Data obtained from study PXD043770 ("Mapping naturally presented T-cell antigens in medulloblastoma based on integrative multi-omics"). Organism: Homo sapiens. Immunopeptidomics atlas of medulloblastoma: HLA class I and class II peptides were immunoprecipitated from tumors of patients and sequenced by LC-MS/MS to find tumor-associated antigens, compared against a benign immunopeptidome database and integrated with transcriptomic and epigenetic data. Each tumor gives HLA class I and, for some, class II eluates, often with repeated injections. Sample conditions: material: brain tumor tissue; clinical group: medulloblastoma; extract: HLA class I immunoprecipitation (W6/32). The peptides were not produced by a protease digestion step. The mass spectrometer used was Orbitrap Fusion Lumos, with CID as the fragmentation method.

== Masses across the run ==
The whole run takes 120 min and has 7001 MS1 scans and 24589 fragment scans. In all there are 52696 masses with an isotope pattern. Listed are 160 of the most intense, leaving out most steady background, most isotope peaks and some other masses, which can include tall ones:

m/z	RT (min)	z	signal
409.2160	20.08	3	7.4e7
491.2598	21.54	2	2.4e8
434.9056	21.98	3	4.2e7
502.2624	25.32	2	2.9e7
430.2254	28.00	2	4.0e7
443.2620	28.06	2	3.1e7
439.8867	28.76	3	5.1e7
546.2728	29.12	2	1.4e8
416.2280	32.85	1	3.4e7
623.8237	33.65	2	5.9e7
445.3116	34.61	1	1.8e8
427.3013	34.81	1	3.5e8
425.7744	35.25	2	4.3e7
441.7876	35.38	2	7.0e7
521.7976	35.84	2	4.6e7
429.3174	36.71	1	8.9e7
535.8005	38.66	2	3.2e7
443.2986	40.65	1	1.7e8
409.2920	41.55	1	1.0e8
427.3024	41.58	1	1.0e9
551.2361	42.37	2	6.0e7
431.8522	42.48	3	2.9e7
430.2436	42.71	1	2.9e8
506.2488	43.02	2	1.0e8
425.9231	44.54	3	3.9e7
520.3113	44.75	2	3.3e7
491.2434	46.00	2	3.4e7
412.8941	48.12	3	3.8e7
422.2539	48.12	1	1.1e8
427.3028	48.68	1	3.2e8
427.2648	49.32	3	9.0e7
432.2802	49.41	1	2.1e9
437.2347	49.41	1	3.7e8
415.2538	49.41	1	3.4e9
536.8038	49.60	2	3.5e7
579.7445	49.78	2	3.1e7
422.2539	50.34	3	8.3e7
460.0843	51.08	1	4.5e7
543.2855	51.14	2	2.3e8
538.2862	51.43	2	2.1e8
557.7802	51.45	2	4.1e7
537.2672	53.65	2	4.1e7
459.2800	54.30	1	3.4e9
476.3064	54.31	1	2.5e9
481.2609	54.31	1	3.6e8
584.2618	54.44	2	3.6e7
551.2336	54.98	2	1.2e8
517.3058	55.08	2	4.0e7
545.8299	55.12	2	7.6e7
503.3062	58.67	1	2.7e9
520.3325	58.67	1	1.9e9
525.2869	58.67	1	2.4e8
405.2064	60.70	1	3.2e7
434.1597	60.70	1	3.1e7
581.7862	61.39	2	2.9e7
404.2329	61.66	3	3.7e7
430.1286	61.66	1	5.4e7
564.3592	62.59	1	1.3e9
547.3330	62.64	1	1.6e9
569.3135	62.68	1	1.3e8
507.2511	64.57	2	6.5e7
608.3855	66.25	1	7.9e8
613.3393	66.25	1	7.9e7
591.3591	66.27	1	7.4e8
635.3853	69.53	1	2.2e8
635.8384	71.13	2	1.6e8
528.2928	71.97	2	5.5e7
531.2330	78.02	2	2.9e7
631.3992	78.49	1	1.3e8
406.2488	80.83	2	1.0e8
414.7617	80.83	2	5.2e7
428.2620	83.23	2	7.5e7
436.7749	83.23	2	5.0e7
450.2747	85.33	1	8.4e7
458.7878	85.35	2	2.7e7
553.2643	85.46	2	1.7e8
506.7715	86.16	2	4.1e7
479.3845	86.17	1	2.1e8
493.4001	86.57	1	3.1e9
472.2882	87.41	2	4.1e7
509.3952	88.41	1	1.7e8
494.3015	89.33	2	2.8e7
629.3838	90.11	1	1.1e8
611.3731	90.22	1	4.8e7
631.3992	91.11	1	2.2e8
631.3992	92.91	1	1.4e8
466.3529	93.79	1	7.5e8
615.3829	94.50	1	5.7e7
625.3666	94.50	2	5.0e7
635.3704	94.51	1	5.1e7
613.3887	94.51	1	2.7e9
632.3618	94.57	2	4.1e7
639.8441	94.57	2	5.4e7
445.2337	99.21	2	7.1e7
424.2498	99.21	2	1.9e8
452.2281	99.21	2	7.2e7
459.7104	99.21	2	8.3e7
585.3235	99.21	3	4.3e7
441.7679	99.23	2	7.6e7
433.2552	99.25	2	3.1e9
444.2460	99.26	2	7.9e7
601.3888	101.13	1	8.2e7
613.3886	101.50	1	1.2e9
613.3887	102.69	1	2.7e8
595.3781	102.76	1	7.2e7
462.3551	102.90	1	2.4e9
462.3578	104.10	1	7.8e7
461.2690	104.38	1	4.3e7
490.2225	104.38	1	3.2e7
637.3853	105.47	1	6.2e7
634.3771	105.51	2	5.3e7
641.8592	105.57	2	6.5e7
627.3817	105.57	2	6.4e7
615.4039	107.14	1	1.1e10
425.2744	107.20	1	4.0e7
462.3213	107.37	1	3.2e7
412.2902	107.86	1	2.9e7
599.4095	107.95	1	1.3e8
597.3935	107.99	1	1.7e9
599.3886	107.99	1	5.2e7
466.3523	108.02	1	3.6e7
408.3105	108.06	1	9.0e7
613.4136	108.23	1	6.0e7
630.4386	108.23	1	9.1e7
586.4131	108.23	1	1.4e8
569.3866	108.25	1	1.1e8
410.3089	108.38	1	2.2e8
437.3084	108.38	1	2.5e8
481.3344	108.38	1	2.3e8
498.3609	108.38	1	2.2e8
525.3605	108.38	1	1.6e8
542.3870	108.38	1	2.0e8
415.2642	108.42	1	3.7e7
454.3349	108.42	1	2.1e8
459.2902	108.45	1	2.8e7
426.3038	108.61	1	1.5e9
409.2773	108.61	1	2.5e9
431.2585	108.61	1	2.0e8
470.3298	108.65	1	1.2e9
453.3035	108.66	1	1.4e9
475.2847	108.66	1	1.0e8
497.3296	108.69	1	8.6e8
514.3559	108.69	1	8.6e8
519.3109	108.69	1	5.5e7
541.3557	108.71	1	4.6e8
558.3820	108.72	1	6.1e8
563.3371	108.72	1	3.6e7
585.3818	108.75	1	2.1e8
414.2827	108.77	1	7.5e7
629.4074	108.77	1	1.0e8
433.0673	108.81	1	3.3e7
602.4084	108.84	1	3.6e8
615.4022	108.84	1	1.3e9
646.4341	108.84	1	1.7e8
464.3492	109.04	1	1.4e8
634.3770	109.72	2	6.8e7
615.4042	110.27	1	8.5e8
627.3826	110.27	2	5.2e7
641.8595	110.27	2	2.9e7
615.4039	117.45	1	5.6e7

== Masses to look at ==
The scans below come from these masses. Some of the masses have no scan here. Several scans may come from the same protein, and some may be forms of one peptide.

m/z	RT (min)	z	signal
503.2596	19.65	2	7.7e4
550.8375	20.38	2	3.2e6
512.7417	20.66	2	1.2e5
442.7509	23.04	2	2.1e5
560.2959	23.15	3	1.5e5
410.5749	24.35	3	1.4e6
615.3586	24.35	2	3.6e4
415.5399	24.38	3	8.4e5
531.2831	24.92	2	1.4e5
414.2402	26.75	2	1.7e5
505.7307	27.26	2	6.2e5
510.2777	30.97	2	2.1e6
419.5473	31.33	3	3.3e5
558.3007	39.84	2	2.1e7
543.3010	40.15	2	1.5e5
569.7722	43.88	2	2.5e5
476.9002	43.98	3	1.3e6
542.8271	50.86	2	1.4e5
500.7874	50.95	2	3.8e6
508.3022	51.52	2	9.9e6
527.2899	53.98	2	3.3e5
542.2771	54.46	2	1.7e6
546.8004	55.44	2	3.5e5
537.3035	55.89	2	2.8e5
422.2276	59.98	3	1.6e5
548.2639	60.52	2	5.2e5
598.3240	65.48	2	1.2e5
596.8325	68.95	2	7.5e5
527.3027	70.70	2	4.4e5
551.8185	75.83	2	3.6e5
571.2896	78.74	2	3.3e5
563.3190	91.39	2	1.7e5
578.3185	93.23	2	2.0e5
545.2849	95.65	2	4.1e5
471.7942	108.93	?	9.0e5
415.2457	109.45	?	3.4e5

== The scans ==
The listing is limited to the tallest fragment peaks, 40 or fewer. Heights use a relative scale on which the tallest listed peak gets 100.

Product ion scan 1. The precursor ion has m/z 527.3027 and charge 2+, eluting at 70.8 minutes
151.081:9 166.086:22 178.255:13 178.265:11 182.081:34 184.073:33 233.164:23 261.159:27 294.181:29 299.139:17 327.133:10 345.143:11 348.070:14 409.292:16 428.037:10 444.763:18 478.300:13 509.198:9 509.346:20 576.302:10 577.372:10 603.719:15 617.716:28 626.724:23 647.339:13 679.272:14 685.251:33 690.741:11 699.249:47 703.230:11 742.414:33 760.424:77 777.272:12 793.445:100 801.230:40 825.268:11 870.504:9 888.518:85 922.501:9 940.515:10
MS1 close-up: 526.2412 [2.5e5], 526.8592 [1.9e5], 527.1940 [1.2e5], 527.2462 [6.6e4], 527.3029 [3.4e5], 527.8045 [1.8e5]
Interpretation: IFTDVALKF (0.99)
From: General transcription factor 3C polypeptide 4 (GTF3C4, Q9UKN8)
Explained peaks:
151.081 9 ?
166.086 22 y1
178.255 13 ?
178.265 11 ?
182.081 34 ?
184.073 33 ?
233.164 23 a2
261.159 27 b2
294.181 29 y2
299.139 17 ?
327.133 10 ?
345.143 11 ?
348.070 14 ?
409.292 16 ?
428.037 10 ?
444.763 18 b8^2
478.300 13 y4
509.198 9 ?
509.346 20 ?
576.302 10 b5
577.372 10 y5
603.719 15 ?
617.716 28 ?
626.724 23 ?
647.339 13 b6
679.272 14 ?
685.251 33 ?
690.741 11 ?
699.249 47 ?
703.230 11 ?
742.414 33 b7-18
760.424 77 b7
777.272 12 ?
793.445 100 y7
801.230 40 ?
825.268 11 ?
870.504 9 b8-18
888.518 85 b8
922.501 9 y8-18
940.515 10 y8

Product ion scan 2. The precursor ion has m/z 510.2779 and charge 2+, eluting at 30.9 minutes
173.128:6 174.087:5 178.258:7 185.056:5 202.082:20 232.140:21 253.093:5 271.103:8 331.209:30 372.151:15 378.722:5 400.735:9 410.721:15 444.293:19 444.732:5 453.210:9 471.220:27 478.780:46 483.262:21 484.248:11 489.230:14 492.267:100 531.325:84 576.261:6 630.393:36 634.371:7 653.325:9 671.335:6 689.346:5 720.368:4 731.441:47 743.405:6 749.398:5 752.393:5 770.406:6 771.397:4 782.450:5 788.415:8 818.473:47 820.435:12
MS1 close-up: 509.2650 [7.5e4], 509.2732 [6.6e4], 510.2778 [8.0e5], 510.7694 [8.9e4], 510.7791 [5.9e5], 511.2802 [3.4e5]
Interpretation: NSSTVSIVGR (0.99)
From: DmX-like protein 2 (DMXL2, Q8TDJ6)
Explained peaks:
173.128 6 ?
174.087 5 a2
178.258 7 ?
185.056 5 b2-17
202.082 20 b2
232.140 21 y2
253.093 5 ?
271.103 8 b3-18
331.209 30 y3
372.151 15 b4-18
378.722 5 ?
400.735 9 y8-18^2
410.721 15 ?
444.293 19 y4
444.732 5 ?
453.210 9 ?
471.220 27 b5-18
478.780 46 ?
483.262 21 ?
484.248 11 ?
489.230 14 b5
492.267 100 ?
531.325 84 y5
576.261 6 b6
630.393 36 y6
634.371 7 ?
653.325 9 ?
671.335 6 b7-18
689.346 5 b7
720.368 4 ?
731.441 47 y7
743.405 6 ?
749.398 5 ?
752.393 5 ?
770.406 6 b8-18
771.397 4 ?
782.450 5 ?
788.415 8 b8
818.473 47 y8
820.435 12 ?

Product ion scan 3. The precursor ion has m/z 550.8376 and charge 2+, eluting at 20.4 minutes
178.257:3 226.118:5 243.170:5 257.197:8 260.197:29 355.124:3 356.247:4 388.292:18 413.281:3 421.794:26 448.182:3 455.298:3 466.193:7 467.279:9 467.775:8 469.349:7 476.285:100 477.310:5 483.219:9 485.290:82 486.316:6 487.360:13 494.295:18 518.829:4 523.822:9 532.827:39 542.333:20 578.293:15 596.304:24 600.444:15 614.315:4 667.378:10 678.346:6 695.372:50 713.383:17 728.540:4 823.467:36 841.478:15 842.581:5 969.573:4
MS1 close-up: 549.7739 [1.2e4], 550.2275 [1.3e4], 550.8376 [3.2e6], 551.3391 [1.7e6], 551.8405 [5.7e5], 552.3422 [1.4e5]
Interpretation: EENKLVKKI (0.99)
From: Septin-7 (SEPTIN7, Q16181)
Explained peaks:
178.257 3 ?
226.118 5 ?
243.170 5 y2-17
257.197 8 int(KK)
260.197 29 y2
355.124 3 b3-18
356.247 4 ?
388.292 18 y3
413.281 3 y7-17^2
421.794 26 y7^2
448.182 3 ?
455.298 3 int(NKLV)
466.193 7 ?
467.279 9 ?
467.775 8 ?
469.349 7 y4-18
476.285 100 b8-18^2
477.310 5 y8-18^2
483.219 9 b4-18
485.290 82 b8^2
486.316 6 y8^2
487.360 13 y4
494.295 18 ?
518.829 4 ?
523.822 9 ?
532.827 39 ?
542.333 20 ?
578.293 15 ?
596.304 24 b5-18
600.444 15 y5
614.315 4 b5
667.378 10 ?
678.346 6 ?
695.372 50 b6-18
713.383 17 b6
728.540 4 y6
823.467 36 b7-18
841.478 15 b7
842.581 5 y7
969.573 4 b8

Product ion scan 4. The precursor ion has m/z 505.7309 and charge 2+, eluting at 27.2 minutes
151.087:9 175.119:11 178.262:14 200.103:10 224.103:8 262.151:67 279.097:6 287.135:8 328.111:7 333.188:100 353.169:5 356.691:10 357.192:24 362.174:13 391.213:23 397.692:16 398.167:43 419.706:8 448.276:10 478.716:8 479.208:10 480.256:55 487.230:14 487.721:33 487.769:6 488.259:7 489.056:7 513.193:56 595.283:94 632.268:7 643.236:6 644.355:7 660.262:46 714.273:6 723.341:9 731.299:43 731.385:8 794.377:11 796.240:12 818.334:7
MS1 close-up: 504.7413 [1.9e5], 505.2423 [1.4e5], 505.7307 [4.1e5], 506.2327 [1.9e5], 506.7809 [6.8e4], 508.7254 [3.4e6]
Interpretation: ESAQDFASR (0.99)
From: Vacuole membrane protein 1 (VMP1, Q96GC9)
Explained peaks:
151.087 9 ?
175.119 11 y1
178.262 14 ?
200.103 10 int(AQ)
224.103 8 ?
262.151 67 y2
279.097 6 ?
287.135 8 int(SAQ)
328.111 7 ?
333.188 100 y3
353.169 5 y6-18^2
356.691 10 ?
357.192 24 ?
362.174 13 y6^2
391.213 23 ?
397.692 16 y7^2
398.167 43 b4-18
419.706 8 ?
448.276 10 ?
478.716 8 ?
479.208 10 ?
480.256 55 y4
487.230 14 ?
487.721 33 ?
487.769 6 ?
488.259 7 ?
489.056 7 ?
513.193 56 b5-18
595.283 94 y5
632.268 7 ?
643.236 6 ?
644.355 7 ?
660.262 46 b6-18
714.273 6 ?
723.341 9 y6
731.299 43 b7-18
731.385 8 ?
794.377 11 y7
796.240 12 ?
818.334 7 b8-18

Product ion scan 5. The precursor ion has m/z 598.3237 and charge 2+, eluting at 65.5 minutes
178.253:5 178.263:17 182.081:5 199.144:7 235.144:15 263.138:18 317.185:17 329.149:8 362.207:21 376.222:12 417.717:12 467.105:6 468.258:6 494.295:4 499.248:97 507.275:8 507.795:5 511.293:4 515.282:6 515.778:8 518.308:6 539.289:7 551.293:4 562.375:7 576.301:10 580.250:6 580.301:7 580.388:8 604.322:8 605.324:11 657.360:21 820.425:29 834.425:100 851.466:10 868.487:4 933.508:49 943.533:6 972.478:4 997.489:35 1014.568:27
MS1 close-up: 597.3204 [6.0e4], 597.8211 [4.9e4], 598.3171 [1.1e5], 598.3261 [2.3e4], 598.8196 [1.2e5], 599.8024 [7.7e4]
Interpretation: VYLYYKLAY (0.99)
From: Spatacsin (SPG11, Q96JI7)
Explained peaks:
178.253 5 ?
178.263 17 ?
182.081 5 y1
199.144 7 ?
235.144 15 a2
263.138 18 b2
317.185 17 ?
329.149 8 ?
362.207 21 ?
376.222 12 b3
417.717 12 ?
467.105 6 ?
468.258 6 ?
494.295 4 y4
499.248 97 ?
507.275 8 ?
507.795 5 ?
511.293 4 a4
515.282 6 ?
515.778 8 ?
518.308 6 ?
539.289 7 b4
551.293 4 ?
562.375 7 ?
576.301 10 ?
580.250 6 ?
580.301 7 ?
580.388 8 ?
604.322 8 ?
605.324 11 ?
657.360 21 y5
820.425 29 y6
834.425 100 ?
851.466 10 ?
868.487 4 ?
933.508 49 y7
943.533 6 b7
972.478 4 ?
997.489 35 ?
1014.568 27 b8
Likely also present: VVYPWTQRF [z=2] - 199.144: b2, 362.207: b3, 551.293: y4, 834.425: y6, 997.489: y7

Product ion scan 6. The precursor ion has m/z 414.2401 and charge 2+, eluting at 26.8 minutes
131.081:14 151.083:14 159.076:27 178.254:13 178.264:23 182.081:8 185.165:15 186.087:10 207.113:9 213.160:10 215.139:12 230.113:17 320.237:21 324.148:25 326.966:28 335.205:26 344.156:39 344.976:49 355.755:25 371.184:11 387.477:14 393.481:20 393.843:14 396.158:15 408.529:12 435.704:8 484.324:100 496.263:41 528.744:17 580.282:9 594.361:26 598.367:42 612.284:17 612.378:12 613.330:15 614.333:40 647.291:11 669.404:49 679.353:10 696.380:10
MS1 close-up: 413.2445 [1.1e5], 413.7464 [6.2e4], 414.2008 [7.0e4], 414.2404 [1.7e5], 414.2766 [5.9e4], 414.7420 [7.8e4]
Interpretation: SAANPRVI (0.99)
From: Arf-GAP with GTPase, ANK repeat and PH domain-containing protein 3 (AGAP3, Q96P47)
Explained peaks:
131.081 14 a2
151.083 14 ?
159.076 27 b2
178.254 13 ?
178.264 23 ?
182.081 8 ?
185.165 15 ?
186.087 10 ?
207.113 9 ?
213.160 10 y2-18
215.139 12 ?
230.113 17 b3
320.237 21 ?
324.148 25 ?
326.966 28 ?
335.205 26 y6^2
344.156 39 b4
344.976 49 ?
355.755 25 ?
371.184 11 ?
387.477 14 ?
393.481 20 ?
393.843 14 ?
396.158 15 ?
408.529 12 ?
435.704 8 ?
484.324 100 y4
496.263 41 ?
528.744 17 ?
580.282 9 b6-17
594.361 26 ?
598.367 42 y5
612.284 17 ?
612.378 12 ?
613.330 15 ?
614.333 40 ?
647.291 11 ?
669.404 49 y6
679.353 10 b7-17
696.380 10 b7

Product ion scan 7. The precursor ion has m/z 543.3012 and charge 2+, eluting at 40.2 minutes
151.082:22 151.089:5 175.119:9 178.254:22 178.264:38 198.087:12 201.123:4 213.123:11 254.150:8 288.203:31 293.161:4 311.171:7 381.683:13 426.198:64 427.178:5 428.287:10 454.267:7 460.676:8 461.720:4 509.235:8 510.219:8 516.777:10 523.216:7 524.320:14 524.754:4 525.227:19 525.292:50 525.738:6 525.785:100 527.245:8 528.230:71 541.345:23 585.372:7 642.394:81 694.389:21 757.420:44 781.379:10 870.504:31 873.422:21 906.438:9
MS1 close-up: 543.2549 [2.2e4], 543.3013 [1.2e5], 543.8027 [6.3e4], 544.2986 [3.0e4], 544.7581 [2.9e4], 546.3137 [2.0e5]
Interpretation: QSIDTPGVIR (0.99)
From: Paired amphipathic helix protein Sin3b (SIN3B, O75182)
Explained peaks:
151.082 22 ?
151.089 5 ?
175.119 9 y1
178.254 22 ?
178.264 38 ?
198.087 12 b2-18
201.123 4 int(SI)
213.123 11 ?
254.150 8 int(PGV)
288.203 31 y2
293.161 4 ?
311.171 7 b3-18
381.683 13 ?
426.198 64 b4-18
427.178 5 b4-17
428.287 10 ?
454.267 7 ?
460.676 8 ?
461.720 4 ?
509.235 8 ?
510.219 8 ?
516.777 10 ?
523.216 7 ?
524.320 14 y5-17
524.754 4 ?
525.227 19 ?
525.292 50 ?
525.738 6 ?
525.785 100 ?
527.245 8 b5-18
528.230 71 b5-17
541.345 23 y5
585.372 7 ?
642.394 81 y6
694.389 21 ?
757.420 44 y7
781.379 10 b8-17
870.504 31 y8
873.422 21 ?
906.438 9 ?

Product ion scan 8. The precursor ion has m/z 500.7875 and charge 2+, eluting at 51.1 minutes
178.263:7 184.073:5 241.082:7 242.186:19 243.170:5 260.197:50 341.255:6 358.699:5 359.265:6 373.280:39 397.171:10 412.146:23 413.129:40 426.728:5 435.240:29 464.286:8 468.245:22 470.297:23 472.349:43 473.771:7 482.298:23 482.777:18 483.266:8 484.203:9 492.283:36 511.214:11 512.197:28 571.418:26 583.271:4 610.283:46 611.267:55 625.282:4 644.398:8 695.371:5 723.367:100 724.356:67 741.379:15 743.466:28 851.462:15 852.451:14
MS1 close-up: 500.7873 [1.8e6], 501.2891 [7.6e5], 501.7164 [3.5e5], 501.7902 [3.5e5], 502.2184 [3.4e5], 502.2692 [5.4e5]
Interpretation: QEGDVVLKI (0.99)
From: Tight junction protein 1 (TJP1, Q07157)
Explained peaks:
178.263 7 ?
184.073 5 ?
241.082 7 b2-17
242.186 19 y2-18
243.170 5 y2-17
260.197 50 y2
341.255 6 int(VLK)
358.699 5 ?
359.265 6 ?
373.280 39 y3
397.171 10 ?
412.146 23 b4-18
413.129 40 b4-17
426.728 5 b8-17^2
435.240 29 b8^2
464.286 8 ?
468.245 22 ?
470.297 23 ?
472.349 43 y4
473.771 7 ?
482.298 23 ?
482.777 18 ?
483.266 8 ?
484.203 9 ?
492.283 36 ?
511.214 11 b5-18
512.197 28 b5-17
571.418 26 y5
583.271 4 ?
610.283 46 b6-18
611.267 55 b6-17
625.282 4 ?
644.398 8 ?
695.371 5 ?
723.367 100 b7-18
724.356 67 b7-17
741.379 15 b7
743.466 28 y7
851.462 15 b8-18
852.451 14 b8-17

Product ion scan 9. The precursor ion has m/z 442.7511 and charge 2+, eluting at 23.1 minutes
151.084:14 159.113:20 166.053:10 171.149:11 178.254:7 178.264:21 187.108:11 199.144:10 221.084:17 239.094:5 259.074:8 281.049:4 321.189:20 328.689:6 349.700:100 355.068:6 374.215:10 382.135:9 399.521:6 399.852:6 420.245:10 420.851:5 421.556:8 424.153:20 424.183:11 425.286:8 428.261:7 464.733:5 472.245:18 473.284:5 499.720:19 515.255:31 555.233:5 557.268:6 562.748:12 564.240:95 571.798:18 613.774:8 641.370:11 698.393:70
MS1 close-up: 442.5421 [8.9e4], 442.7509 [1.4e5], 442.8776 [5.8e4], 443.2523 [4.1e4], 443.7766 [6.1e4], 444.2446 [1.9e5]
Interpretation: SVGPAVQAR (0.99)
From: NADH dehydrogenase [ubiquinone] iron-sulfur protein 7, mitochondrial (NDUFS7, O75251)
Explained peaks:
151.084 14 ?
159.113 20 a2
166.053 10 ?
171.149 11 ?
178.254 7 ?
178.264 21 ?
187.108 11 b2
199.144 10 ?
221.084 17 ?
239.094 5 ?
259.074 8 ?
281.049 4 ?
321.189 20 y6^2
328.689 6 ?
349.700 100 y7^2
355.068 6 ?
374.215 10 y3
382.135 9 ?
399.521 6 ?
399.852 6 ?
420.245 10 ?
420.851 5 ?
421.556 8 ?
424.153 20 ?
424.183 11 ?
425.286 8 ?
428.261 7 ?
464.733 5 ?
472.245 18 ?
473.284 5 y4
499.720 19 ?
515.255 31 ?
555.233 5 ?
557.268 6 ?
562.748 12 ?
564.240 95 ?
571.798 18 ?
613.774 8 ?
641.370 11 y6
698.393 70 y7

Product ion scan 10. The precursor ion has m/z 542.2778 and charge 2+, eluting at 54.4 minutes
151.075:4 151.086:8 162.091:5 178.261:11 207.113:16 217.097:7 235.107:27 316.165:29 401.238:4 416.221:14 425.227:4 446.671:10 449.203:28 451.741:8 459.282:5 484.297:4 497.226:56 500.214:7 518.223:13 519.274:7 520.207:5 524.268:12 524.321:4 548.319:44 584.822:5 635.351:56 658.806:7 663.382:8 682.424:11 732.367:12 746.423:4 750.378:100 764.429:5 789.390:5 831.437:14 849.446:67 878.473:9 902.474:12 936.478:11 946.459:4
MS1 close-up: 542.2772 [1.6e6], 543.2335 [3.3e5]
Interpretation: FSVDSPRIY (0.99)
From: Inner nuclear membrane protein Man1 (LEMD3, Q9Y2U8)
Explained peaks:
151.075 4 ?
151.086 8 ?
162.091 5 ?
178.261 11 ?
207.113 16 a2
217.097 7 b2-18
235.107 27 b2
316.165 29 b3-18
401.238 4 ?
416.221 14 y7-18^2
425.227 4 y7^2
446.671 10 ?
449.203 28 b4
451.741 8 b8^2
459.282 5 ?
484.297 4 ?
497.226 56 ?
500.214 7 ?
518.223 13 b5-18
519.274 7 ?
520.207 5 ?
524.268 12 ?
524.321 4 ?
548.319 44 y4
584.822 5 ?
635.351 56 y5
658.806 7 ?
663.382 8 ?
682.424 11 ?
732.367 12 y6-18
746.423 4 ?
750.378 100 y6
764.429 5 ?
789.390 5 b7
831.437 14 y7-18
849.446 67 y7
878.473 9 ?
902.474 12 b8
936.478 11 y8
946.459 4 ?

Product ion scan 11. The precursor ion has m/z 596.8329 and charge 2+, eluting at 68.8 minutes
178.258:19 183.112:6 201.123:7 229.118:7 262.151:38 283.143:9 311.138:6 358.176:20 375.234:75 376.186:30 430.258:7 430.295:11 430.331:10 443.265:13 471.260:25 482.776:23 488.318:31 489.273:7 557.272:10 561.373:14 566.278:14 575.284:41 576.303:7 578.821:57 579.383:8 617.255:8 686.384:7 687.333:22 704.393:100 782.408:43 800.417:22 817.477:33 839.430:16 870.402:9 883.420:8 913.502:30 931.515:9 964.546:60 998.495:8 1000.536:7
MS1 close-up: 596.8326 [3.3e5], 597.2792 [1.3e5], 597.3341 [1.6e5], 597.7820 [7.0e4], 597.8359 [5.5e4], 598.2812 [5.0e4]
Interpretation: EVFLDTIISR (0.99)
From: Gamma-tubulin complex component 3 (TUBGCP3, Q96CW5)
Explained peaks:
178.258 19 ?
183.112 6 ?
201.123 7 a2
229.118 7 b2
262.151 38 y2
283.143 9 ?
311.138 6 ?
358.176 20 b3-18
375.234 75 y3
376.186 30 b3
430.258 7 ?
430.295 11 ?
430.331 10 ?
443.265 13 ?
471.260 25 b4-18
482.776 23 y8^2
488.318 31 y4
489.273 7 b4
557.272 10 ?
561.373 14 ?
566.278 14 ?
575.284 41 ?
576.303 7 ?
578.821 57 ?
579.383 8 ?
617.255 8 ?
686.384 7 y6-18
687.333 22 b6-18
704.393 100 y6
782.408 43 ?
800.417 22 b7-18
817.477 33 y7
839.430 16 ?
870.402 9 ?
883.420 8 ?
913.502 30 b8-18
931.515 9 b8
964.546 60 y8
998.495 8 ?
1000.536 7 b9-18

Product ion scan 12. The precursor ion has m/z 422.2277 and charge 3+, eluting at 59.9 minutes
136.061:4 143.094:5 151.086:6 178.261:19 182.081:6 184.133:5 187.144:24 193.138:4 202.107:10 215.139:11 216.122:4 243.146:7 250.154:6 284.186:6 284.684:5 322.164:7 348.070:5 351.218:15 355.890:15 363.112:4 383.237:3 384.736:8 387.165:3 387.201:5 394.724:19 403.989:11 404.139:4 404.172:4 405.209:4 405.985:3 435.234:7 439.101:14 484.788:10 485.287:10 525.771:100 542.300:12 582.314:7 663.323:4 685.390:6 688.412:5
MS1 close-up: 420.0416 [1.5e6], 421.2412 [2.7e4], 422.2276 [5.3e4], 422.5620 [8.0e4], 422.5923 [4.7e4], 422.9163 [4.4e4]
Interpretation: TLFDSRHLLY (0.90)
From: Neurofibromin (NF1, P21359)
Explained peaks:
136.061 4 ?
143.094 5 ?
151.086 6 ?
178.261 19 ?
182.081 6 y1
184.133 5 ?
187.144 24 a2
193.138 4 ?
202.107 10 ?
215.139 11 b2
216.122 4 ?
243.146 7 ?
250.154 6 ?
284.186 6 ?
284.684 5 ?
322.164 7 ?
348.070 5 ?
351.218 15 ?
355.890 15 ?
363.112 4 ?
383.237 3 ?
384.736 8 ?
387.165 3 ?
387.201 5 ?
394.724 19 y6^2
403.989 11 ?
404.139 4 ?
404.172 4 ?
405.209 4 ?
405.985 3 ?
435.234 7 ?
439.101 14 ?
484.788 10 ?
485.287 10 ?
525.771 100 y8^2
542.300 12 b9^2
582.314 7 y9^2
663.323 4 ?
685.390 6 ?
688.412 5 ?

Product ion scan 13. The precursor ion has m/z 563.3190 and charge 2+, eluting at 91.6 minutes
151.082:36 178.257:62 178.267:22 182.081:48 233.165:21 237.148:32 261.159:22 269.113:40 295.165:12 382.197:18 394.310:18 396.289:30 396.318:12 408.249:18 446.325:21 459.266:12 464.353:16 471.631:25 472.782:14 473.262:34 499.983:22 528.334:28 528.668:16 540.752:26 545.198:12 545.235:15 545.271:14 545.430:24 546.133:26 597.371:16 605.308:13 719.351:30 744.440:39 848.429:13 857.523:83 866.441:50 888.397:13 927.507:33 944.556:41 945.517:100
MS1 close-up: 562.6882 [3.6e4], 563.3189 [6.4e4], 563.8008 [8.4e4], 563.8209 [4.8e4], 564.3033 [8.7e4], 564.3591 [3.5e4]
Interpretation: DLLRVFLSY (0.99)
From: DmX-like protein 2 (DMXL2, Q8TDJ6)
Explained peaks:
151.082 36 ?
178.257 62 ?
178.267 22 ?
182.081 48 y1
233.165 21 ?
237.148 32 ?
261.159 22 ?
269.113 40 y2
295.165 12 ?
382.197 18 y3
394.310 18 ?
396.289 30 ?
396.318 12 ?
408.249 18 ?
446.325 21 ?
459.266 12 ?
464.353 16 ?
471.631 25 ?
472.782 14 b8^2
473.262 34 ?
499.983 22 ?
528.334 28 ?
528.668 16 ?
540.752 26 ?
545.198 12 ?
545.235 15 ?
545.271 14 ?
545.430 24 ?
546.133 26 ?
597.371 16 b5
605.308 13 ?
719.351 30 ?
744.440 39 b6
848.429 13 ?
857.523 83 b7
866.441 50 ?
888.397 13 ?
927.507 33 ?
944.556 41 b8
945.517 100 ?

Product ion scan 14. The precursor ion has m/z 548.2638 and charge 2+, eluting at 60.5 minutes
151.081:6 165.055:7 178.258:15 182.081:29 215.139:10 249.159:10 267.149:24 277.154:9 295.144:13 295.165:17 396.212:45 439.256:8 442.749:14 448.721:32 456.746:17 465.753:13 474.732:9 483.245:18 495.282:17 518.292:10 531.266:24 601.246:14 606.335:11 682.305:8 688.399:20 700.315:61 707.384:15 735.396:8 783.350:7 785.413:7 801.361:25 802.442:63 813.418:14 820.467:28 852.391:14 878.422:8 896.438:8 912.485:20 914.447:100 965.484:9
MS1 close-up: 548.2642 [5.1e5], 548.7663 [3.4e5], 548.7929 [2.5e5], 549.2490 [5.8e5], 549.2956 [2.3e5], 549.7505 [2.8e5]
Interpretation: EEVDQVTLY (0.99)
From: Inter-alpha-trypsin inhibitor heavy chain H2 (ITIH2, P19823)
Explained peaks:
151.081 6 ?
165.055 7 ?
178.258 15 ?
182.081 29 y1
215.139 10 int(TL)
249.159 10 ?
267.149 24 ?
277.154 9 y2-18
295.144 13 ?
295.165 17 y2
396.212 45 y3
439.256 8 ?
442.749 14 ?
448.721 32 ?
456.746 17 ?
465.753 13 ?
474.732 9 ?
483.245 18 ?
495.282 17 y4
518.292 10 ?
531.266 24 ?
601.246 14 b5
606.335 11 ?
682.305 8 b6-18
688.399 20 ?
700.315 61 b6
707.384 15 ?
735.396 8 ?
783.350 7 b7-18
785.413 7 ?
801.361 25 b7
802.442 63 ?
813.418 14 ?
820.467 28 ?
852.391 14 ?
878.422 8 ?
896.438 8 b8-18
912.485 20 ?
914.447 100 b8
965.484 9 ?

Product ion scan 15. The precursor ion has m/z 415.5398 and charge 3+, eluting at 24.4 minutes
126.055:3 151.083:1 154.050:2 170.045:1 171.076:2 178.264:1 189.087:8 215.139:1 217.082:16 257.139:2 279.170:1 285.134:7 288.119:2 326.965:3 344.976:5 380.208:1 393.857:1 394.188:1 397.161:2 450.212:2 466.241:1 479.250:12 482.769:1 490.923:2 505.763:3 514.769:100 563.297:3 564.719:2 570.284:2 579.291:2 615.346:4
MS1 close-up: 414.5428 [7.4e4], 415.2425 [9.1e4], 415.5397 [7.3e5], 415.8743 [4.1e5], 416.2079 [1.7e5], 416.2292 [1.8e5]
Interpretation: SEPSAFLRGHGS (0.90)
Explained peaks:
126.055 3 ?
151.083 1 ?
154.050 2 ?
170.045 1 ?
171.076 2 ?
178.264 1 ?
189.087 8 a2
215.139 1 ?
217.082 16 b2
257.139 2 ?
279.170 1 ?
285.134 7 ?
288.119 2 ?
326.965 3 ?
344.976 5 ?
380.208 1 ?
393.857 1 ?
394.188 1 ?
397.161 2 ?
450.212 2 ?
466.241 1 y9^2
479.250 12 ?
482.769 1 ?
490.923 2 ?
505.763 3 y10-18^2
514.769 100 y10^2
563.297 3 ?
564.719 2 ?
570.284 2 b11^2
579.291 2 y11^2
615.346 4 ?

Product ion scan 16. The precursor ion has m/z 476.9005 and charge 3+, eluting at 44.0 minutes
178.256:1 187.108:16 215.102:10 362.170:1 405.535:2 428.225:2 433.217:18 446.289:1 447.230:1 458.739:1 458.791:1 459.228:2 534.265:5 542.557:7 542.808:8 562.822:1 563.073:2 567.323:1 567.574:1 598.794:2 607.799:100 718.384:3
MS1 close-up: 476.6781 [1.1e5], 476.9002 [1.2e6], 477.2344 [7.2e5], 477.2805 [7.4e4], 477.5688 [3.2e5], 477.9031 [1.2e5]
Interpretation: DVFDPHGTLSGGAR (0.90)
From: Structural maintenance of chromosomes protein 2 (SMC2, O95347)
Explained peaks:
178.256 1 ?
187.108 16 a2
215.102 10 b2
362.170 1 b3
405.535 2 y12^3
428.225 2 y9^2
433.217 18 ?
446.289 1 ?
447.230 1 y5
458.739 1 ?
458.791 1 ?
459.228 2 ?
534.265 5 y11^2
542.557 7 ?
542.808 8 ?
562.822 1 ?
563.073 2 ?
567.323 1 ?
567.574 1 ?
598.794 2 y12-18^2
607.799 100 y12^2
718.384 3 y8

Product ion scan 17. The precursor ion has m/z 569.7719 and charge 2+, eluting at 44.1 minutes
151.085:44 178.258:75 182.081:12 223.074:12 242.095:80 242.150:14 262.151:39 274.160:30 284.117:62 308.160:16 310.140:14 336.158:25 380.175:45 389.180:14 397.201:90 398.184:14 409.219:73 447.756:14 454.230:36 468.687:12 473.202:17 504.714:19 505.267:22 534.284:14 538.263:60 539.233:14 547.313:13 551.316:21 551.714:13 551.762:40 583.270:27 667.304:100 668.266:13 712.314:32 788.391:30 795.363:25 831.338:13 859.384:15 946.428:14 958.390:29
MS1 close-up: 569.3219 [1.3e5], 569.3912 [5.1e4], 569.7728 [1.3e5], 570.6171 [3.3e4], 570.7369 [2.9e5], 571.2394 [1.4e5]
Interpretation: ETLQEEFSR (0.99)
From: Dynamin-like GTPase OPA1, mitochondrial (OPA1, O60313)
Explained peaks:
151.085 44 ?
178.258 75 ?
182.081 12 ?
223.074 12 ?
242.095 80 ?
242.150 14 ?
262.151 39 y2
274.160 30 ?
284.117 62 ?
308.160 16 ?
310.140 14 ?
336.158 25 ?
380.175 45 ?
389.180 14 y6-18^2
397.201 90 ?
398.184 14 y6^2
409.219 73 y3
447.756 14 ?
454.230 36 b4-18
468.687 12 ?
473.202 17 ?
504.714 19 ?
505.267 22 ?
534.284 14 ?
538.263 60 y4
539.233 14 ?
547.313 13 ?
551.316 21 ?
551.714 13 ?
551.762 40 ?
583.270 27 b5-18
667.304 100 y5
668.266 13 ?
712.314 32 b6-18
788.391 30 ?
795.363 25 y6
831.338 13 ?
859.384 15 b7-18
946.428 14 ?
958.390 29 ?

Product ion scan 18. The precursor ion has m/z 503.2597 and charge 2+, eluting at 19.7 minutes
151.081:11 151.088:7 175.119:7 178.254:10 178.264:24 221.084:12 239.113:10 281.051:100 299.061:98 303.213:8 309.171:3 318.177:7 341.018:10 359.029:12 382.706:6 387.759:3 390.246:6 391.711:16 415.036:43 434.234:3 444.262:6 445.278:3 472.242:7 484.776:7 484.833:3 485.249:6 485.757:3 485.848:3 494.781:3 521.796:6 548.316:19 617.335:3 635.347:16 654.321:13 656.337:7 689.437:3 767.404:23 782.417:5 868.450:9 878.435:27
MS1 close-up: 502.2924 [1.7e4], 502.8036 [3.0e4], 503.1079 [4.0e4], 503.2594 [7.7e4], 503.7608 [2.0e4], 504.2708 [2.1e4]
Interpretation: HTIGYGTTR (0.90)
From: Leucine-rich repeat transmembrane protein FLRT1 (FLRT1, Q9NZU1)
Explained peaks:
151.081 11 ?
151.088 7 ?
175.119 7 y1
178.254 10 ?
178.264 24 ?
221.084 12 ?
239.113 10 b2
281.051 100 ?
299.061 98 ?
303.213 8 ?
309.171 3 ?
318.177 7 ?
341.018 10 ?
359.029 12 ?
382.706 6 ?
387.759 3 ?
390.246 6 ?
391.711 16 ?
415.036 43 ?
434.234 3 y4
444.262 6 ?
445.278 3 ?
472.242 7 ?
484.776 7 ?
484.833 3 ?
485.249 6 ?
485.757 3 ?
485.848 3 ?
494.781 3 ?
521.796 6 ?
548.316 19 ?
617.335 3 ?
635.347 16 ?
654.321 13 y6
656.337 7 ?
689.437 3 ?
767.404 23 y7
782.417 5 ?
868.450 9 y8
878.435 27 ?

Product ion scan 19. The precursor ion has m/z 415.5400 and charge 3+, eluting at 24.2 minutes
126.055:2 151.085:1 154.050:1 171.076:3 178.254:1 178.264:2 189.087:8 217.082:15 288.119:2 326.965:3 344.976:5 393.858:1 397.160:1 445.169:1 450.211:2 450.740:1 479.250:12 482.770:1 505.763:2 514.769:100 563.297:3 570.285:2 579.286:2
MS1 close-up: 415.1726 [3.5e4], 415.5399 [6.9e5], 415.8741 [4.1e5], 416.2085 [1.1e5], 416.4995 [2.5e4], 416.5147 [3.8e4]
Interpretation: TDSAHGLQM(+15.99)LR (0.60) / SEPRPSKEVES (0.15)
Different peptides fit this precursor.
From: Kelch-like protein 29 (KLHL29, Q96CT2), if the peptide is right
Explained peaks (first sequence):
126.055 2 ?
151.085 1 ?
154.050 1 ?
171.076 3 ?
178.254 1 ?
178.264 2 ?
189.087 8 a2
217.082 15 b2
288.119 2 ?
326.965 3 ?
344.976 5 ?
393.858 1 ?
397.160 1 ?
445.169 1 ?
450.211 2 ?
450.740 1 ?
479.250 12 ?
482.770 1 y9-64^2
505.763 2 y9-18^2
514.769 100 y9^2
563.297 3 y4
570.285 2 ?
579.286 2 ?

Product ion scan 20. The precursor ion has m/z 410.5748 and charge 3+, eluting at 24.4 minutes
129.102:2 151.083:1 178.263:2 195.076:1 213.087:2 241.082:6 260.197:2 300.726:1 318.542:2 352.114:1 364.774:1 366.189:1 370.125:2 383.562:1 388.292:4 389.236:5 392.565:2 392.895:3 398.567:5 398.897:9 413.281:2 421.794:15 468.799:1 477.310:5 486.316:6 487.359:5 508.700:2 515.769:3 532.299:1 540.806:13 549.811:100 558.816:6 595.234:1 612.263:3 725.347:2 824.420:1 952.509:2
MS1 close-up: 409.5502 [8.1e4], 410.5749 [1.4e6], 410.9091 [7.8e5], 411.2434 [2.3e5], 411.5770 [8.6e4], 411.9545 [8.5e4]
Compared with scan 3, this peptide measures about 129.04 Da heavier. The peaks in common include scan 3's y2, y3, y4, y7^2 and y8^2. Shifted by that mass, divided by the ion's charge: that scan's b8^2 to 549.811 (b9^2 here).
Interpretation: EEENKLVKKI (0.99)
From: Septin-7 (SEPTIN7, Q16181)
Explained peaks:
129.102 2 ?
151.083 1 ?
178.263 2 ?
195.076 1 ?
213.087 2 ?
241.082 6 b2-18
260.197 2 y2
300.726 1 y5^2
318.542 2 ?
352.114 1 ?
364.774 1 y6^2
366.189 1 ?
370.125 2 b3-18
383.562 1 ?
388.292 4 y3
389.236 5 ?
392.565 2 ?
392.895 3 ?
398.567 5 ?
398.897 9 ?
413.281 2 y7-17^2
421.794 15 y7^2
468.799 1 ?
477.310 5 y8-18^2
486.316 6 y8^2
487.359 5 y4
508.700 2 ?
515.769 3 ?
532.299 1 ?
540.806 13 b9-18^2
549.811 100 b9^2
558.816 6 ?
595.234 1 ?
612.263 3 b5-18
725.347 2 b6-18
824.420 1 b7-18
952.509 2 b8-18

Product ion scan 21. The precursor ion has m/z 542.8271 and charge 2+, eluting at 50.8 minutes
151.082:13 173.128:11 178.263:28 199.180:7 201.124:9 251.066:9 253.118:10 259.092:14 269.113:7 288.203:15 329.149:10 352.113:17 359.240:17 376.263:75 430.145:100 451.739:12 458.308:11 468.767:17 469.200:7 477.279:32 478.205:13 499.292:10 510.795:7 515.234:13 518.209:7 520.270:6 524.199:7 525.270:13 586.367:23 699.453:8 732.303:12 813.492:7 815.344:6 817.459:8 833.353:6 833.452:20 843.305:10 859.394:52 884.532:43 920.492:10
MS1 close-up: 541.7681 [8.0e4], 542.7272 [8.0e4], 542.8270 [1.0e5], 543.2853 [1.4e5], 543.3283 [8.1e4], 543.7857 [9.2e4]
Interpretation: TVANLQVARL (0.99)
From: E1A-binding protein p400 (EP400, Q96L91)
Explained peaks:
151.082 13 ?
173.128 11 a2
178.263 28 ?
199.180 7 ?
201.124 9 b2
251.066 9 ?
253.118 10 ?
259.092 14 ?
269.113 7 ?
288.203 15 y2
329.149 10 ?
352.113 17 ?
359.240 17 y3
376.263 75 ?
430.145 100 ?
451.739 12 ?
458.308 11 y4
468.767 17 b9-17^2
469.200 7 ?
477.279 32 b9^2
478.205 13 ?
499.292 10 b5
510.795 7 ?
515.234 13 ?
518.209 7 ?
520.270 6 ?
524.199 7 ?
525.270 13 ?
586.367 23 y5
699.453 8 y6
732.303 12 ?
813.492 7 y7
815.344 6 ?
817.459 8 ?
833.353 6 ?
833.452 20 ?
843.305 10 ?
859.394 52 ?
884.532 43 y8
920.492 10 ?

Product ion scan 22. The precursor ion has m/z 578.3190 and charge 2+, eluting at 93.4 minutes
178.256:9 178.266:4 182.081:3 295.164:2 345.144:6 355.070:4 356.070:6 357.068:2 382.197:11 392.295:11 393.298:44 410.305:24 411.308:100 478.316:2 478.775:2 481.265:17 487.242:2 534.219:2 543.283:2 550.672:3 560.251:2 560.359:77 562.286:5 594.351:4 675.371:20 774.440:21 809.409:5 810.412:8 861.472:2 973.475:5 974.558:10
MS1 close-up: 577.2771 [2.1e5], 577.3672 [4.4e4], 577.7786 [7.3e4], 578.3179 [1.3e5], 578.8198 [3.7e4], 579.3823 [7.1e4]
Interpretation: LYIGDIVSLY (0.99)
From: Inositol 1,4,5-trisphosphate-gated calcium channel ITPR2 (ITPR2, Q14571)
Explained peaks:
178.256 9 ?
178.266 4 ?
182.081 3 y1
295.164 2 y2
345.144 6 ?
355.070 4 ?
356.070 6 ?
357.068 2 ?
382.197 11 y3
392.295 11 ?
393.298 44 ?
410.305 24 ?
411.308 100 ?
478.316 2 ?
478.775 2 ?
481.265 17 y4
487.242 2 ?
534.219 2 ?
543.283 2 ?
550.672 3 ?
560.251 2 ?
560.359 77 ?
562.286 5 b5
594.351 4 y5
675.371 20 b6
774.440 21 b7
809.409 5 ?
810.412 8 ?
861.472 2 b8
973.475 5 ?
974.558 10 b9

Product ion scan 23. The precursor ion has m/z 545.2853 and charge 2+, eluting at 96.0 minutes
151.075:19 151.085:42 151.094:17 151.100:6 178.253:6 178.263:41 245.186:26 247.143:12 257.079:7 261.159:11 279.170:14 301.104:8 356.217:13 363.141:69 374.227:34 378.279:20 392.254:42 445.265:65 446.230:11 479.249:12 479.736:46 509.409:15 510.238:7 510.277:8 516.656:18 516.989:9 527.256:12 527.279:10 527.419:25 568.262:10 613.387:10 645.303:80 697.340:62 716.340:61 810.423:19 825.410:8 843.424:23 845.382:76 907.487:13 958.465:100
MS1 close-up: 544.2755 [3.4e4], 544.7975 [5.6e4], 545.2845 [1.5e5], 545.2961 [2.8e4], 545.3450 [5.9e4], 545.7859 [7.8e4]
Interpretation: FVPDWAEIL (0.99)
From: Spatacsin (SPG11, Q96JI7)
Explained peaks:
151.075 19 ?
151.085 42 ?
151.094 17 ?
151.100 6 ?
178.253 6 ?
178.263 41 ?
245.186 26 y2
247.143 12 b2
257.079 7 ?
261.159 11 ?
279.170 14 ?
301.104 8 ?
356.217 13 y3-18
363.141 69 ?
374.227 34 y3
378.279 20 ?
392.254 42 ?
445.265 65 y4
446.230 11 ?
479.249 12 ?
479.736 46 ?
509.409 15 ?
510.238 7 ?
510.277 8 ?
516.656 18 ?
516.989 9 ?
527.256 12 ?
527.279 10 ?
527.419 25 ?
568.262 10 ?
613.387 10 ?
645.303 80 b5
697.340 62 ?
716.340 61 b6
810.423 19 ?
825.410 8 y7-18
843.424 23 y7
845.382 76 b7
907.487 13 ?
958.465 100 b8

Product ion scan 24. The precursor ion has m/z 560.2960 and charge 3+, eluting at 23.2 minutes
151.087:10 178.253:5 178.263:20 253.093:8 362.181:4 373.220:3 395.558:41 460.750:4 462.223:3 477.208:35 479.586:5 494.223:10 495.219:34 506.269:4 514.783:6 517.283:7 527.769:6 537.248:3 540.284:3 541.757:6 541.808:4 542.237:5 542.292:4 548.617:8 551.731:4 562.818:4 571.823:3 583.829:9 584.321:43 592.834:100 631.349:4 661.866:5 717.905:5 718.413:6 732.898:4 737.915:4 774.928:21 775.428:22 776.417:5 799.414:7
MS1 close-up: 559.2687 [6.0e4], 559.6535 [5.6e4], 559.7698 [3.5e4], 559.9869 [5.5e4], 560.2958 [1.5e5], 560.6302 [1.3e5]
Interpretation: EIHDPRSGRSGVVNR (0.60)
From: Tight junction protein 1 (TJP1, Q07157), if the peptide is right
Explained peaks:
151.087 10 ?
178.253 5 ?
178.263 20 ?
253.093 8 int(HD)
362.181 4 b3-18
373.220 3 ?
395.558 41 ?
460.750 4 ?
462.223 3 ?
477.208 35 b4-18
479.586 5 y13^3
494.223 10 ?
495.219 34 b4
506.269 4 ?
514.783 6 ?
517.283 7 y14^3
527.769 6 ?
537.248 3 ?
540.284 3 ?
541.757 6 ?
541.808 4 ?
542.237 5 ?
542.292 4 ?
548.617 8 ?
551.731 4 ?
562.818 4 ?
571.823 3 ?
583.829 9 y11-18^2
584.321 43 y11-17^2
592.834 100 y11^2
631.349 4 y6
661.866 5 ?
717.905 5 ?
718.413 6 ?
732.898 4 ?
737.915 4 ?
774.928 21 ?
775.428 22 y14^2
776.417 5 ?
799.414 7 ?

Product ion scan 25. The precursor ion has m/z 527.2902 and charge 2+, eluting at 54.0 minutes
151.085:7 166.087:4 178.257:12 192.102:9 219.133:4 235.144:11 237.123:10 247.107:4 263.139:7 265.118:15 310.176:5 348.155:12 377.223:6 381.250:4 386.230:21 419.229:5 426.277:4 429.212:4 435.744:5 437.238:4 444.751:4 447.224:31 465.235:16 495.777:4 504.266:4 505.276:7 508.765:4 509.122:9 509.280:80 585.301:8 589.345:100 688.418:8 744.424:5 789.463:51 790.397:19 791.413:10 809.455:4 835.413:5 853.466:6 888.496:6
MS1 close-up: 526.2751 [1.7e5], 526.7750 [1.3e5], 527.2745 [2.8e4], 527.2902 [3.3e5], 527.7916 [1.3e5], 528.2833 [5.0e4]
Interpretation: YTTVPRVAF (0.99)
From: C1q-related factor (C1QL1, O75973)
Explained peaks:
151.085 7 ?
166.087 4 y1
178.257 12 ?
192.102 9 ?
219.133 4 ?
235.144 11 ?
237.123 10 y2
247.107 4 b2-18
263.139 7 ?
265.118 15 b2
310.176 5 ?
348.155 12 b3-18
377.223 6 ?
381.250 4 ?
386.230 21 y7-18^2
419.229 5 ?
426.277 4 ?
429.212 4 ?
435.744 5 b8-18^2
437.238 4 a4
444.751 4 b8^2
447.224 31 b4-18
465.235 16 b4
495.777 4 ?
504.266 4 ?
505.276 7 ?
508.765 4 ?
509.122 9 ?
509.280 80 ?
585.301 8 ?
589.345 100 y5
688.418 8 y6
744.424 5 ?
789.463 51 y7
790.397 19 ?
791.413 10 ?
809.455 4 ?
835.413 5 ?
853.466 6 ?
888.496 6 b8

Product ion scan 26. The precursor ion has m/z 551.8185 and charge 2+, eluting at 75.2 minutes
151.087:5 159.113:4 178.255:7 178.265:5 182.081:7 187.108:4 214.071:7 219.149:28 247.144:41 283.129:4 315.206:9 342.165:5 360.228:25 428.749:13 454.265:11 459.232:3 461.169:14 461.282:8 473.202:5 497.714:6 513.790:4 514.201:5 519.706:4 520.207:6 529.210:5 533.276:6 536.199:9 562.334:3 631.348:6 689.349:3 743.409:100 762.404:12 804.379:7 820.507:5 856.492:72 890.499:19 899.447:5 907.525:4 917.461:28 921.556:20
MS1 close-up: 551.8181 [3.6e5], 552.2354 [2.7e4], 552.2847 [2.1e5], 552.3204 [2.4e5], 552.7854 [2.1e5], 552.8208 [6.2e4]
Interpretation: VFLPIHITY (0.99)
From: Chemerin-like receptor 1 (CMKLR1, Q99788)
Explained peaks:
151.087 5 ?
159.113 4 ?
178.255 7 ?
178.265 5 ?
182.081 7 y1
187.108 4 ?
214.071 7 ?
219.149 28 a2
247.144 41 b2
283.129 4 y2
315.206 9 ?
342.165 5 ?
360.228 25 b3
428.749 13 y7^2
454.265 11 ?
459.232 3 ?
461.169 14 ?
461.282 8 b8^2
473.202 5 ?
497.714 6 ?
513.790 4 ?
514.201 5 ?
519.706 4 ?
520.207 6 ?
529.210 5 ?
533.276 6 y4
536.199 9 ?
562.334 3 int(PIHIT)
631.348 6 ?
689.349 3 ?
743.409 100 y6
762.404 12 ?
804.379 7 ?
820.507 5 b7
856.492 72 y7
890.499 19 ?
899.447 5 ?
907.525 4 ?
917.461 28 ?
921.556 20 b8

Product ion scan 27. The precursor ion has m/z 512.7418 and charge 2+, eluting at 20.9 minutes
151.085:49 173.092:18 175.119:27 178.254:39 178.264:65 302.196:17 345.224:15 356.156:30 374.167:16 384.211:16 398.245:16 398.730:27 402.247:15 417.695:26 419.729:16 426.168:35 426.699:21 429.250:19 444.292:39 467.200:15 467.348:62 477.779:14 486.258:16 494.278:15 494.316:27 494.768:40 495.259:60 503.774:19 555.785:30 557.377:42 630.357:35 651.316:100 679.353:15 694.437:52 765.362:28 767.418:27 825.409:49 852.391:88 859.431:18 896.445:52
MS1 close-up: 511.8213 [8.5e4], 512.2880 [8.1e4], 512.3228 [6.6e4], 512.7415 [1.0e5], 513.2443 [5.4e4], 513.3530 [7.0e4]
Interpretation: TASNPKPYM(+15.99) (0.99)
From: DmX-like protein 2 (DMXL2, Q8TDJ6)
Explained peaks:
151.085 49 ?
173.092 18 b2
175.119 27 ?
178.254 39 ?
178.264 65 ?
302.196 17 ?
345.224 15 ?
356.156 30 b4-18
374.167 16 b4
384.211 16 ?
398.245 16 ?
398.730 27 ?
402.247 15 ?
417.695 26 y7-18^2
419.729 16 ?
426.168 35 y3
426.699 21 y7^2
429.250 19 ?
444.292 39 ?
467.200 15 ?
467.348 62 ?
477.779 14 ?
486.258 16 ?
494.278 15 ?
494.316 27 ?
494.768 40 ?
495.259 60 ?
503.774 19 ?
555.785 30 ?
557.377 42 ?
630.357 35 ?
651.316 100 y5
679.353 15 ?
694.437 52 ?
765.362 28 y6
767.418 27 ?
825.409 49 ?
852.391 88 y7
859.431 18 b8
896.445 52 ?

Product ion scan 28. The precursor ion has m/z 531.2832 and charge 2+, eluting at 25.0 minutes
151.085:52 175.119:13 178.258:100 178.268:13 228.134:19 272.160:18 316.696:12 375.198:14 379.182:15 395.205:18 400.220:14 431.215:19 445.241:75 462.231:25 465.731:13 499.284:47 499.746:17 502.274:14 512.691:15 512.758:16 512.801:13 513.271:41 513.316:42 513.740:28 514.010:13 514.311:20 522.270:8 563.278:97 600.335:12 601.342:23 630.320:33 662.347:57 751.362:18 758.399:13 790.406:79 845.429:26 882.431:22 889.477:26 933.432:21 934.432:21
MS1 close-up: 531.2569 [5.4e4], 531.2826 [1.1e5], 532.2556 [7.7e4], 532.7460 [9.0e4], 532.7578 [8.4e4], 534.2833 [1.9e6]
Interpretation: TAVQVTSAER (0.99)
From: Neurofibromin (NF1, P21359)
Explained peaks:
151.085 52 ?
175.119 13 y1
178.258 100 ?
178.268 13 ?
228.134 19 int(VQ)
272.160 18 b3
316.696 12 ?
375.198 14 y3
379.182 15 ?
395.205 18 ?
400.220 14 b4
431.215 19 ?
445.241 75 y8^2
462.231 25 y4
465.731 13 ?
499.284 47 b5
499.746 17 ?
502.274 14 ?
512.691 15 ?
512.758 16 ?
512.801 13 ?
513.271 41 ?
513.316 42 ?
513.740 28 ?
514.010 13 ?
514.311 20 ?
522.270 8 ?
563.278 97 y5
600.335 12 b6
601.342 23 ?
630.320 33 ?
662.347 57 y6
751.362 18 ?
758.399 13 b8
790.406 79 y7
845.429 26 ?
882.431 22 ?
889.477 26 y8
933.432 21 ?
934.432 21 ?

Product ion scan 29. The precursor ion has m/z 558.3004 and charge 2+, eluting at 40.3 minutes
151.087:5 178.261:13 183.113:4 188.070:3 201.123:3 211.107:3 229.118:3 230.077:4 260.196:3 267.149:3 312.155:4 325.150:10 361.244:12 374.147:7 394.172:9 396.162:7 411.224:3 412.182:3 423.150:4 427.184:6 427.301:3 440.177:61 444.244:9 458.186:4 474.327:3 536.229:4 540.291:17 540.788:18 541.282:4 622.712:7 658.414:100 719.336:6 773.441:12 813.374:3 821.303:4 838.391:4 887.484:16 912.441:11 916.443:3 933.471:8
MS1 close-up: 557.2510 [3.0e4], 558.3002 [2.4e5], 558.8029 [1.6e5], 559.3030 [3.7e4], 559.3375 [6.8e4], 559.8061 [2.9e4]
Interpretation: EVNDPSLTIK (0.99)
From: Cytochrome c oxidase subunit 2 (MT-CO2, P00403)
Explained peaks:
151.087 5 ?
178.261 13 ?
183.113 4 ?
188.070 3 ?
201.123 3 a2
211.107 3 b2-18
229.118 3 b2
230.077 4 int(ND)
260.196 3 y2
267.149 3 ?
312.155 4 ?
325.150 10 b3-18
361.244 12 y3
374.147 7 ?
394.172 9 ?
396.162 7 ?
411.224 3 ?
412.182 3 ?
423.150 4 ?
427.184 6 ?
427.301 3 ?
440.177 61 b4-18
444.244 9 y8^2
458.186 4 b4
474.327 3 y4
536.229 4 ?
540.291 17 ?
540.788 18 ?
541.282 4 ?
622.712 7 ?
658.414 100 y6
719.336 6 ?
773.441 12 y7
813.374 3 ?
821.303 4 ?
838.391 4 b8-18
887.484 16 y8
912.441 11 ?
916.443 3 ?
933.471 8 ?

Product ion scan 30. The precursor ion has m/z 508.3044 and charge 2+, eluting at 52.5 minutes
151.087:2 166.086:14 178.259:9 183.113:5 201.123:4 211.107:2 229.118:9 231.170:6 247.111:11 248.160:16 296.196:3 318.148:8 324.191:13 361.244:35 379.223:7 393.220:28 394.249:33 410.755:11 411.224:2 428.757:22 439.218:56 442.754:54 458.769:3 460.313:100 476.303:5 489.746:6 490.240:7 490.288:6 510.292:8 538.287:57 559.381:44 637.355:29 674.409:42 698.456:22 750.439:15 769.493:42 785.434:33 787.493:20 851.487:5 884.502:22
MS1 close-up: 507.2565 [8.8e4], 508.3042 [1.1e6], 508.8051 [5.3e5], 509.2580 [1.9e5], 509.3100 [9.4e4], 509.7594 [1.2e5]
Interpretation: EVLDVVITK (0.99)
From: Inositol 1,4,5-trisphosphate-gated calcium channel ITPR2 (ITPR2, Q14571)
Explained peaks:
151.087 2 ?
166.086 14 ?
178.259 9 ?
183.113 5 ?
201.123 4 a2
211.107 2 b2-18
229.118 9 b2
231.170 6 ?
247.111 11 ?
248.160 16 y2
296.196 3 ?
318.148 8 ?
324.191 13 b3-18
361.244 35 y3
379.223 7 ?
393.220 28 ?
394.249 33 y7^2
410.755 11 ?
411.224 2 ?
428.757 22 ?
439.218 56 b4-18
442.754 54 ?
458.769 3 ?
460.313 100 y4
476.303 5 ?
489.746 6 ?
490.240 7 ?
490.288 6 ?
510.292 8 ?
538.287 57 b5-18
559.381 44 y5
637.355 29 b6-18
674.409 42 y6
698.456 22 ?
750.439 15 b7-18
769.493 42 ?
785.434 33 ?
787.493 20 y7
851.487 5 b8-18
884.502 22 ?
Likely also present: VM(+15.99)APRTVLL [z=2] - 247.111: b2, 318.148: b3, 698.456: y6, 769.493: y7, 884.502: b8

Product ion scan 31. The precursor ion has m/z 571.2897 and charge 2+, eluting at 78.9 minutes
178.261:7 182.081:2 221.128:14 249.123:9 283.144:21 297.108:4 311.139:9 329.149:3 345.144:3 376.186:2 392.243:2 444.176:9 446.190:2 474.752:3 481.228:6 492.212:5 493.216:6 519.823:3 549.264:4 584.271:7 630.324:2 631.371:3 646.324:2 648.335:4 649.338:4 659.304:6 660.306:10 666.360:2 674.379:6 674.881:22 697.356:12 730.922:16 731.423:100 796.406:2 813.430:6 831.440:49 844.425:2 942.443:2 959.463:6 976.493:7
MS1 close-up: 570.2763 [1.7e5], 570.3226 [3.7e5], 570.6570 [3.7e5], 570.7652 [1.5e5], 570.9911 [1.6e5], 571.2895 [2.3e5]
Interpretation: YFGKLGFYF (0.99)
From: Inter-alpha-trypsin inhibitor heavy chain H2 (ITIH2, P19823)
Explained peaks:
178.261 7 ?
182.081 2 ?
221.128 14 ?
249.123 9 ?
283.144 21 a2
297.108 4 ?
311.139 9 b2
329.149 3 y2
345.144 3 ?
376.186 2 ?
392.243 2 ?
444.176 9 ?
446.190 2 ?
474.752 3 ?
481.228 6 ?
492.212 5 ?
493.216 6 ?
519.823 3 ?
549.264 4 ?
584.271 7 ?
630.324 2 ?
631.371 3 ?
646.324 2 y5
648.335 4 ?
649.338 4 b6-17
659.304 6 ?
660.306 10 ?
666.360 2 b6
674.379 6 ?
674.881 22 ?
697.356 12 ?
730.922 16 ?
731.423 100 ?
796.406 2 b7-17
813.430 6 b7
831.440 49 y7
844.425 2 ?
942.443 2 ?
959.463 6 b8-17
976.493 7 b8

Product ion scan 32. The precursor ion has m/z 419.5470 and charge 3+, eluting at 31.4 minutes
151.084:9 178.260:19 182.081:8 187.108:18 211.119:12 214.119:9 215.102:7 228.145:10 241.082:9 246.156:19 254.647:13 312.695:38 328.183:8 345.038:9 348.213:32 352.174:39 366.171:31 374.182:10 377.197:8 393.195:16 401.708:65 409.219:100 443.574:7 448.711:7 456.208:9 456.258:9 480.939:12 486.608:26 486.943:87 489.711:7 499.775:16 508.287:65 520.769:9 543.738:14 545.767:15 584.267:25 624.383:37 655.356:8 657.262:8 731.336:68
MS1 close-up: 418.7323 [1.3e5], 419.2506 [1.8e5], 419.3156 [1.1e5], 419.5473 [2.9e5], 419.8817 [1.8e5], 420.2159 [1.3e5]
Interpretation: EESKQFVARY (0.99)
From: Protein mono-ADP-ribosyltransferase PARP9 (PARP9, Q8IXQ6)
Explained peaks:
151.084 9 ?
178.260 19 ?
182.081 8 y1
187.108 18 ?
211.119 12 ?
214.119 9 ?
215.102 7 ?
228.145 10 int(AR)
241.082 9 b2-18
246.156 19 ?
254.647 13 y4^2
312.695 38 ?
328.183 8 y5^2
345.038 9 ?
348.213 32 ?
352.174 39 ?
366.171 31 b6-18^2
374.182 10 ?
377.197 8 ?
393.195 16 ?
401.708 65 ?
409.219 100 y3
443.574 7 ?
448.711 7 ?
456.208 9 b4-18
456.258 9 y7^2
480.939 12 ?
486.608 26 ?
486.943 87 ?
489.711 7 ?
499.775 16 y8^2
508.287 65 y4
520.769 9 ?
543.738 14 ?
545.767 15 ?
584.267 25 b5-18
624.383 37 ?
655.356 8 y5
657.262 8 ?
731.336 68 b6-18

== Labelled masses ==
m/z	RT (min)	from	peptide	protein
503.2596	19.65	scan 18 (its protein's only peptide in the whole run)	HTIGYGTTR	FLRT1 (rests on one peptide)
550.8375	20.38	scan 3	EENKLVKKI	SEPTIN7
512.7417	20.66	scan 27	TASNPKPYM(+15.99)	DMXL2
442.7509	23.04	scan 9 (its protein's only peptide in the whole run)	SVGPAVQAR	NDUFS7 (rests on one peptide)
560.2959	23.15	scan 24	EIHDPRSGRSGVVNR (uncertain)	TJP1, if the peptide is right
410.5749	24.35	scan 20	EEENKLVKKI	SEPTIN7
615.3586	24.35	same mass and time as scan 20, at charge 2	EEENKLVKKI	SEPTIN7
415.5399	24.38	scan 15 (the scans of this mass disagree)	SEPSAFLRGHGS	-
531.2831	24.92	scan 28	TAVQVTSAER	NF1
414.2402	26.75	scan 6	SAANPRVI	AGAP3
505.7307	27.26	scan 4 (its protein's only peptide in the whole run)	ESAQDFASR	VMP1 (rests on one peptide)
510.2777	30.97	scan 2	NSSTVSIVGR	DMXL2
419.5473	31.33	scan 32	EESKQFVARY	PARP9
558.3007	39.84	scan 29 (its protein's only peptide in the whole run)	EVNDPSLTIK	MT-CO2 (rests on one peptide)
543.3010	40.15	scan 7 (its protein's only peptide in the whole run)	QSIDTPGVIR	SIN3B (rests on one peptide)
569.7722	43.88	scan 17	ETLQEEFSR	OPA1
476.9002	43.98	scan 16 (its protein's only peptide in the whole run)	DVFDPHGTLSGGAR	SMC2 (rests on one peptide)
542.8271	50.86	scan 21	TVANLQVARL	EP400
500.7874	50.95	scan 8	QEGDVVLKI	TJP1
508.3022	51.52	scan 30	EVLDVVITK	ITPR2
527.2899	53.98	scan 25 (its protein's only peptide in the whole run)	YTTVPRVAF	C1QL1 (rests on one peptide)
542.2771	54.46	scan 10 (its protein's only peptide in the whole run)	FSVDSPRIY	LEMD3 (rests on one peptide)
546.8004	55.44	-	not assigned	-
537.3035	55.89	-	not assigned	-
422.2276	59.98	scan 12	TLFDSRHLLY	NF1
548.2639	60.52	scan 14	EEVDQVTLY	ITIH2
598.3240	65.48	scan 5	VYLYYKLAY	SPG11
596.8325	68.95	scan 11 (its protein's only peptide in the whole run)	EVFLDTIISR	TUBGCP3 (rests on one peptide)
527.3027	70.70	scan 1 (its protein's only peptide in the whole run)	IFTDVALKF	GTF3C4 (rests on one peptide)
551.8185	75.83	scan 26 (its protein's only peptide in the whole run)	VFLPIHITY	CMKLR1 (rests on one peptide)
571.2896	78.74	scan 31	YFGKLGFYF	ITIH2
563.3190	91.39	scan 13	DLLRVFLSY	DMXL2
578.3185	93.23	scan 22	LYIGDIVSLY	ITPR2
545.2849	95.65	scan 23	FVPDWAEIL	SPG11
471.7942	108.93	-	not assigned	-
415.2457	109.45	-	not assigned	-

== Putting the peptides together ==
- Scans 2, 13 and 27: 3 peptides of DmX-like protein 2 (DMXL2, Q8TDJ6). These scans cover residues 1061-1070, 2153-2161 and 2838-2846 of its 3036 residues.
- Scans 3 and 20: 2 peptides of Septin-7 (SEPTIN7, Q16181). These scans cover residues 231-240 of its 437 residues.
- Scans 5 and 23: 2 peptides of Spatacsin (SPG11, Q96JI7). These scans cover residues 2343-2351 and 2408-2416 of its 2443 residues.
- Scans 12 and 28: 2 peptides of Neurofibromin (NF1, P21359). These scans cover residues 1245-1254 and 1760-1769 of its 2839 residues.
- Scans 14 and 31: 2 peptides of Inter-alpha-trypsin inhibitor heavy chain H2 (ITIH2, P19823). These scans cover residues 65-73 and 758-766 of its 946 residues.
- Scans 22 and 30: 2 peptides of Inositol 1,4,5-trisphosphate-gated calcium channel ITPR2 (ITPR2, Q14571). These scans cover residues 9-18 and 492-500 of its 2701 residues.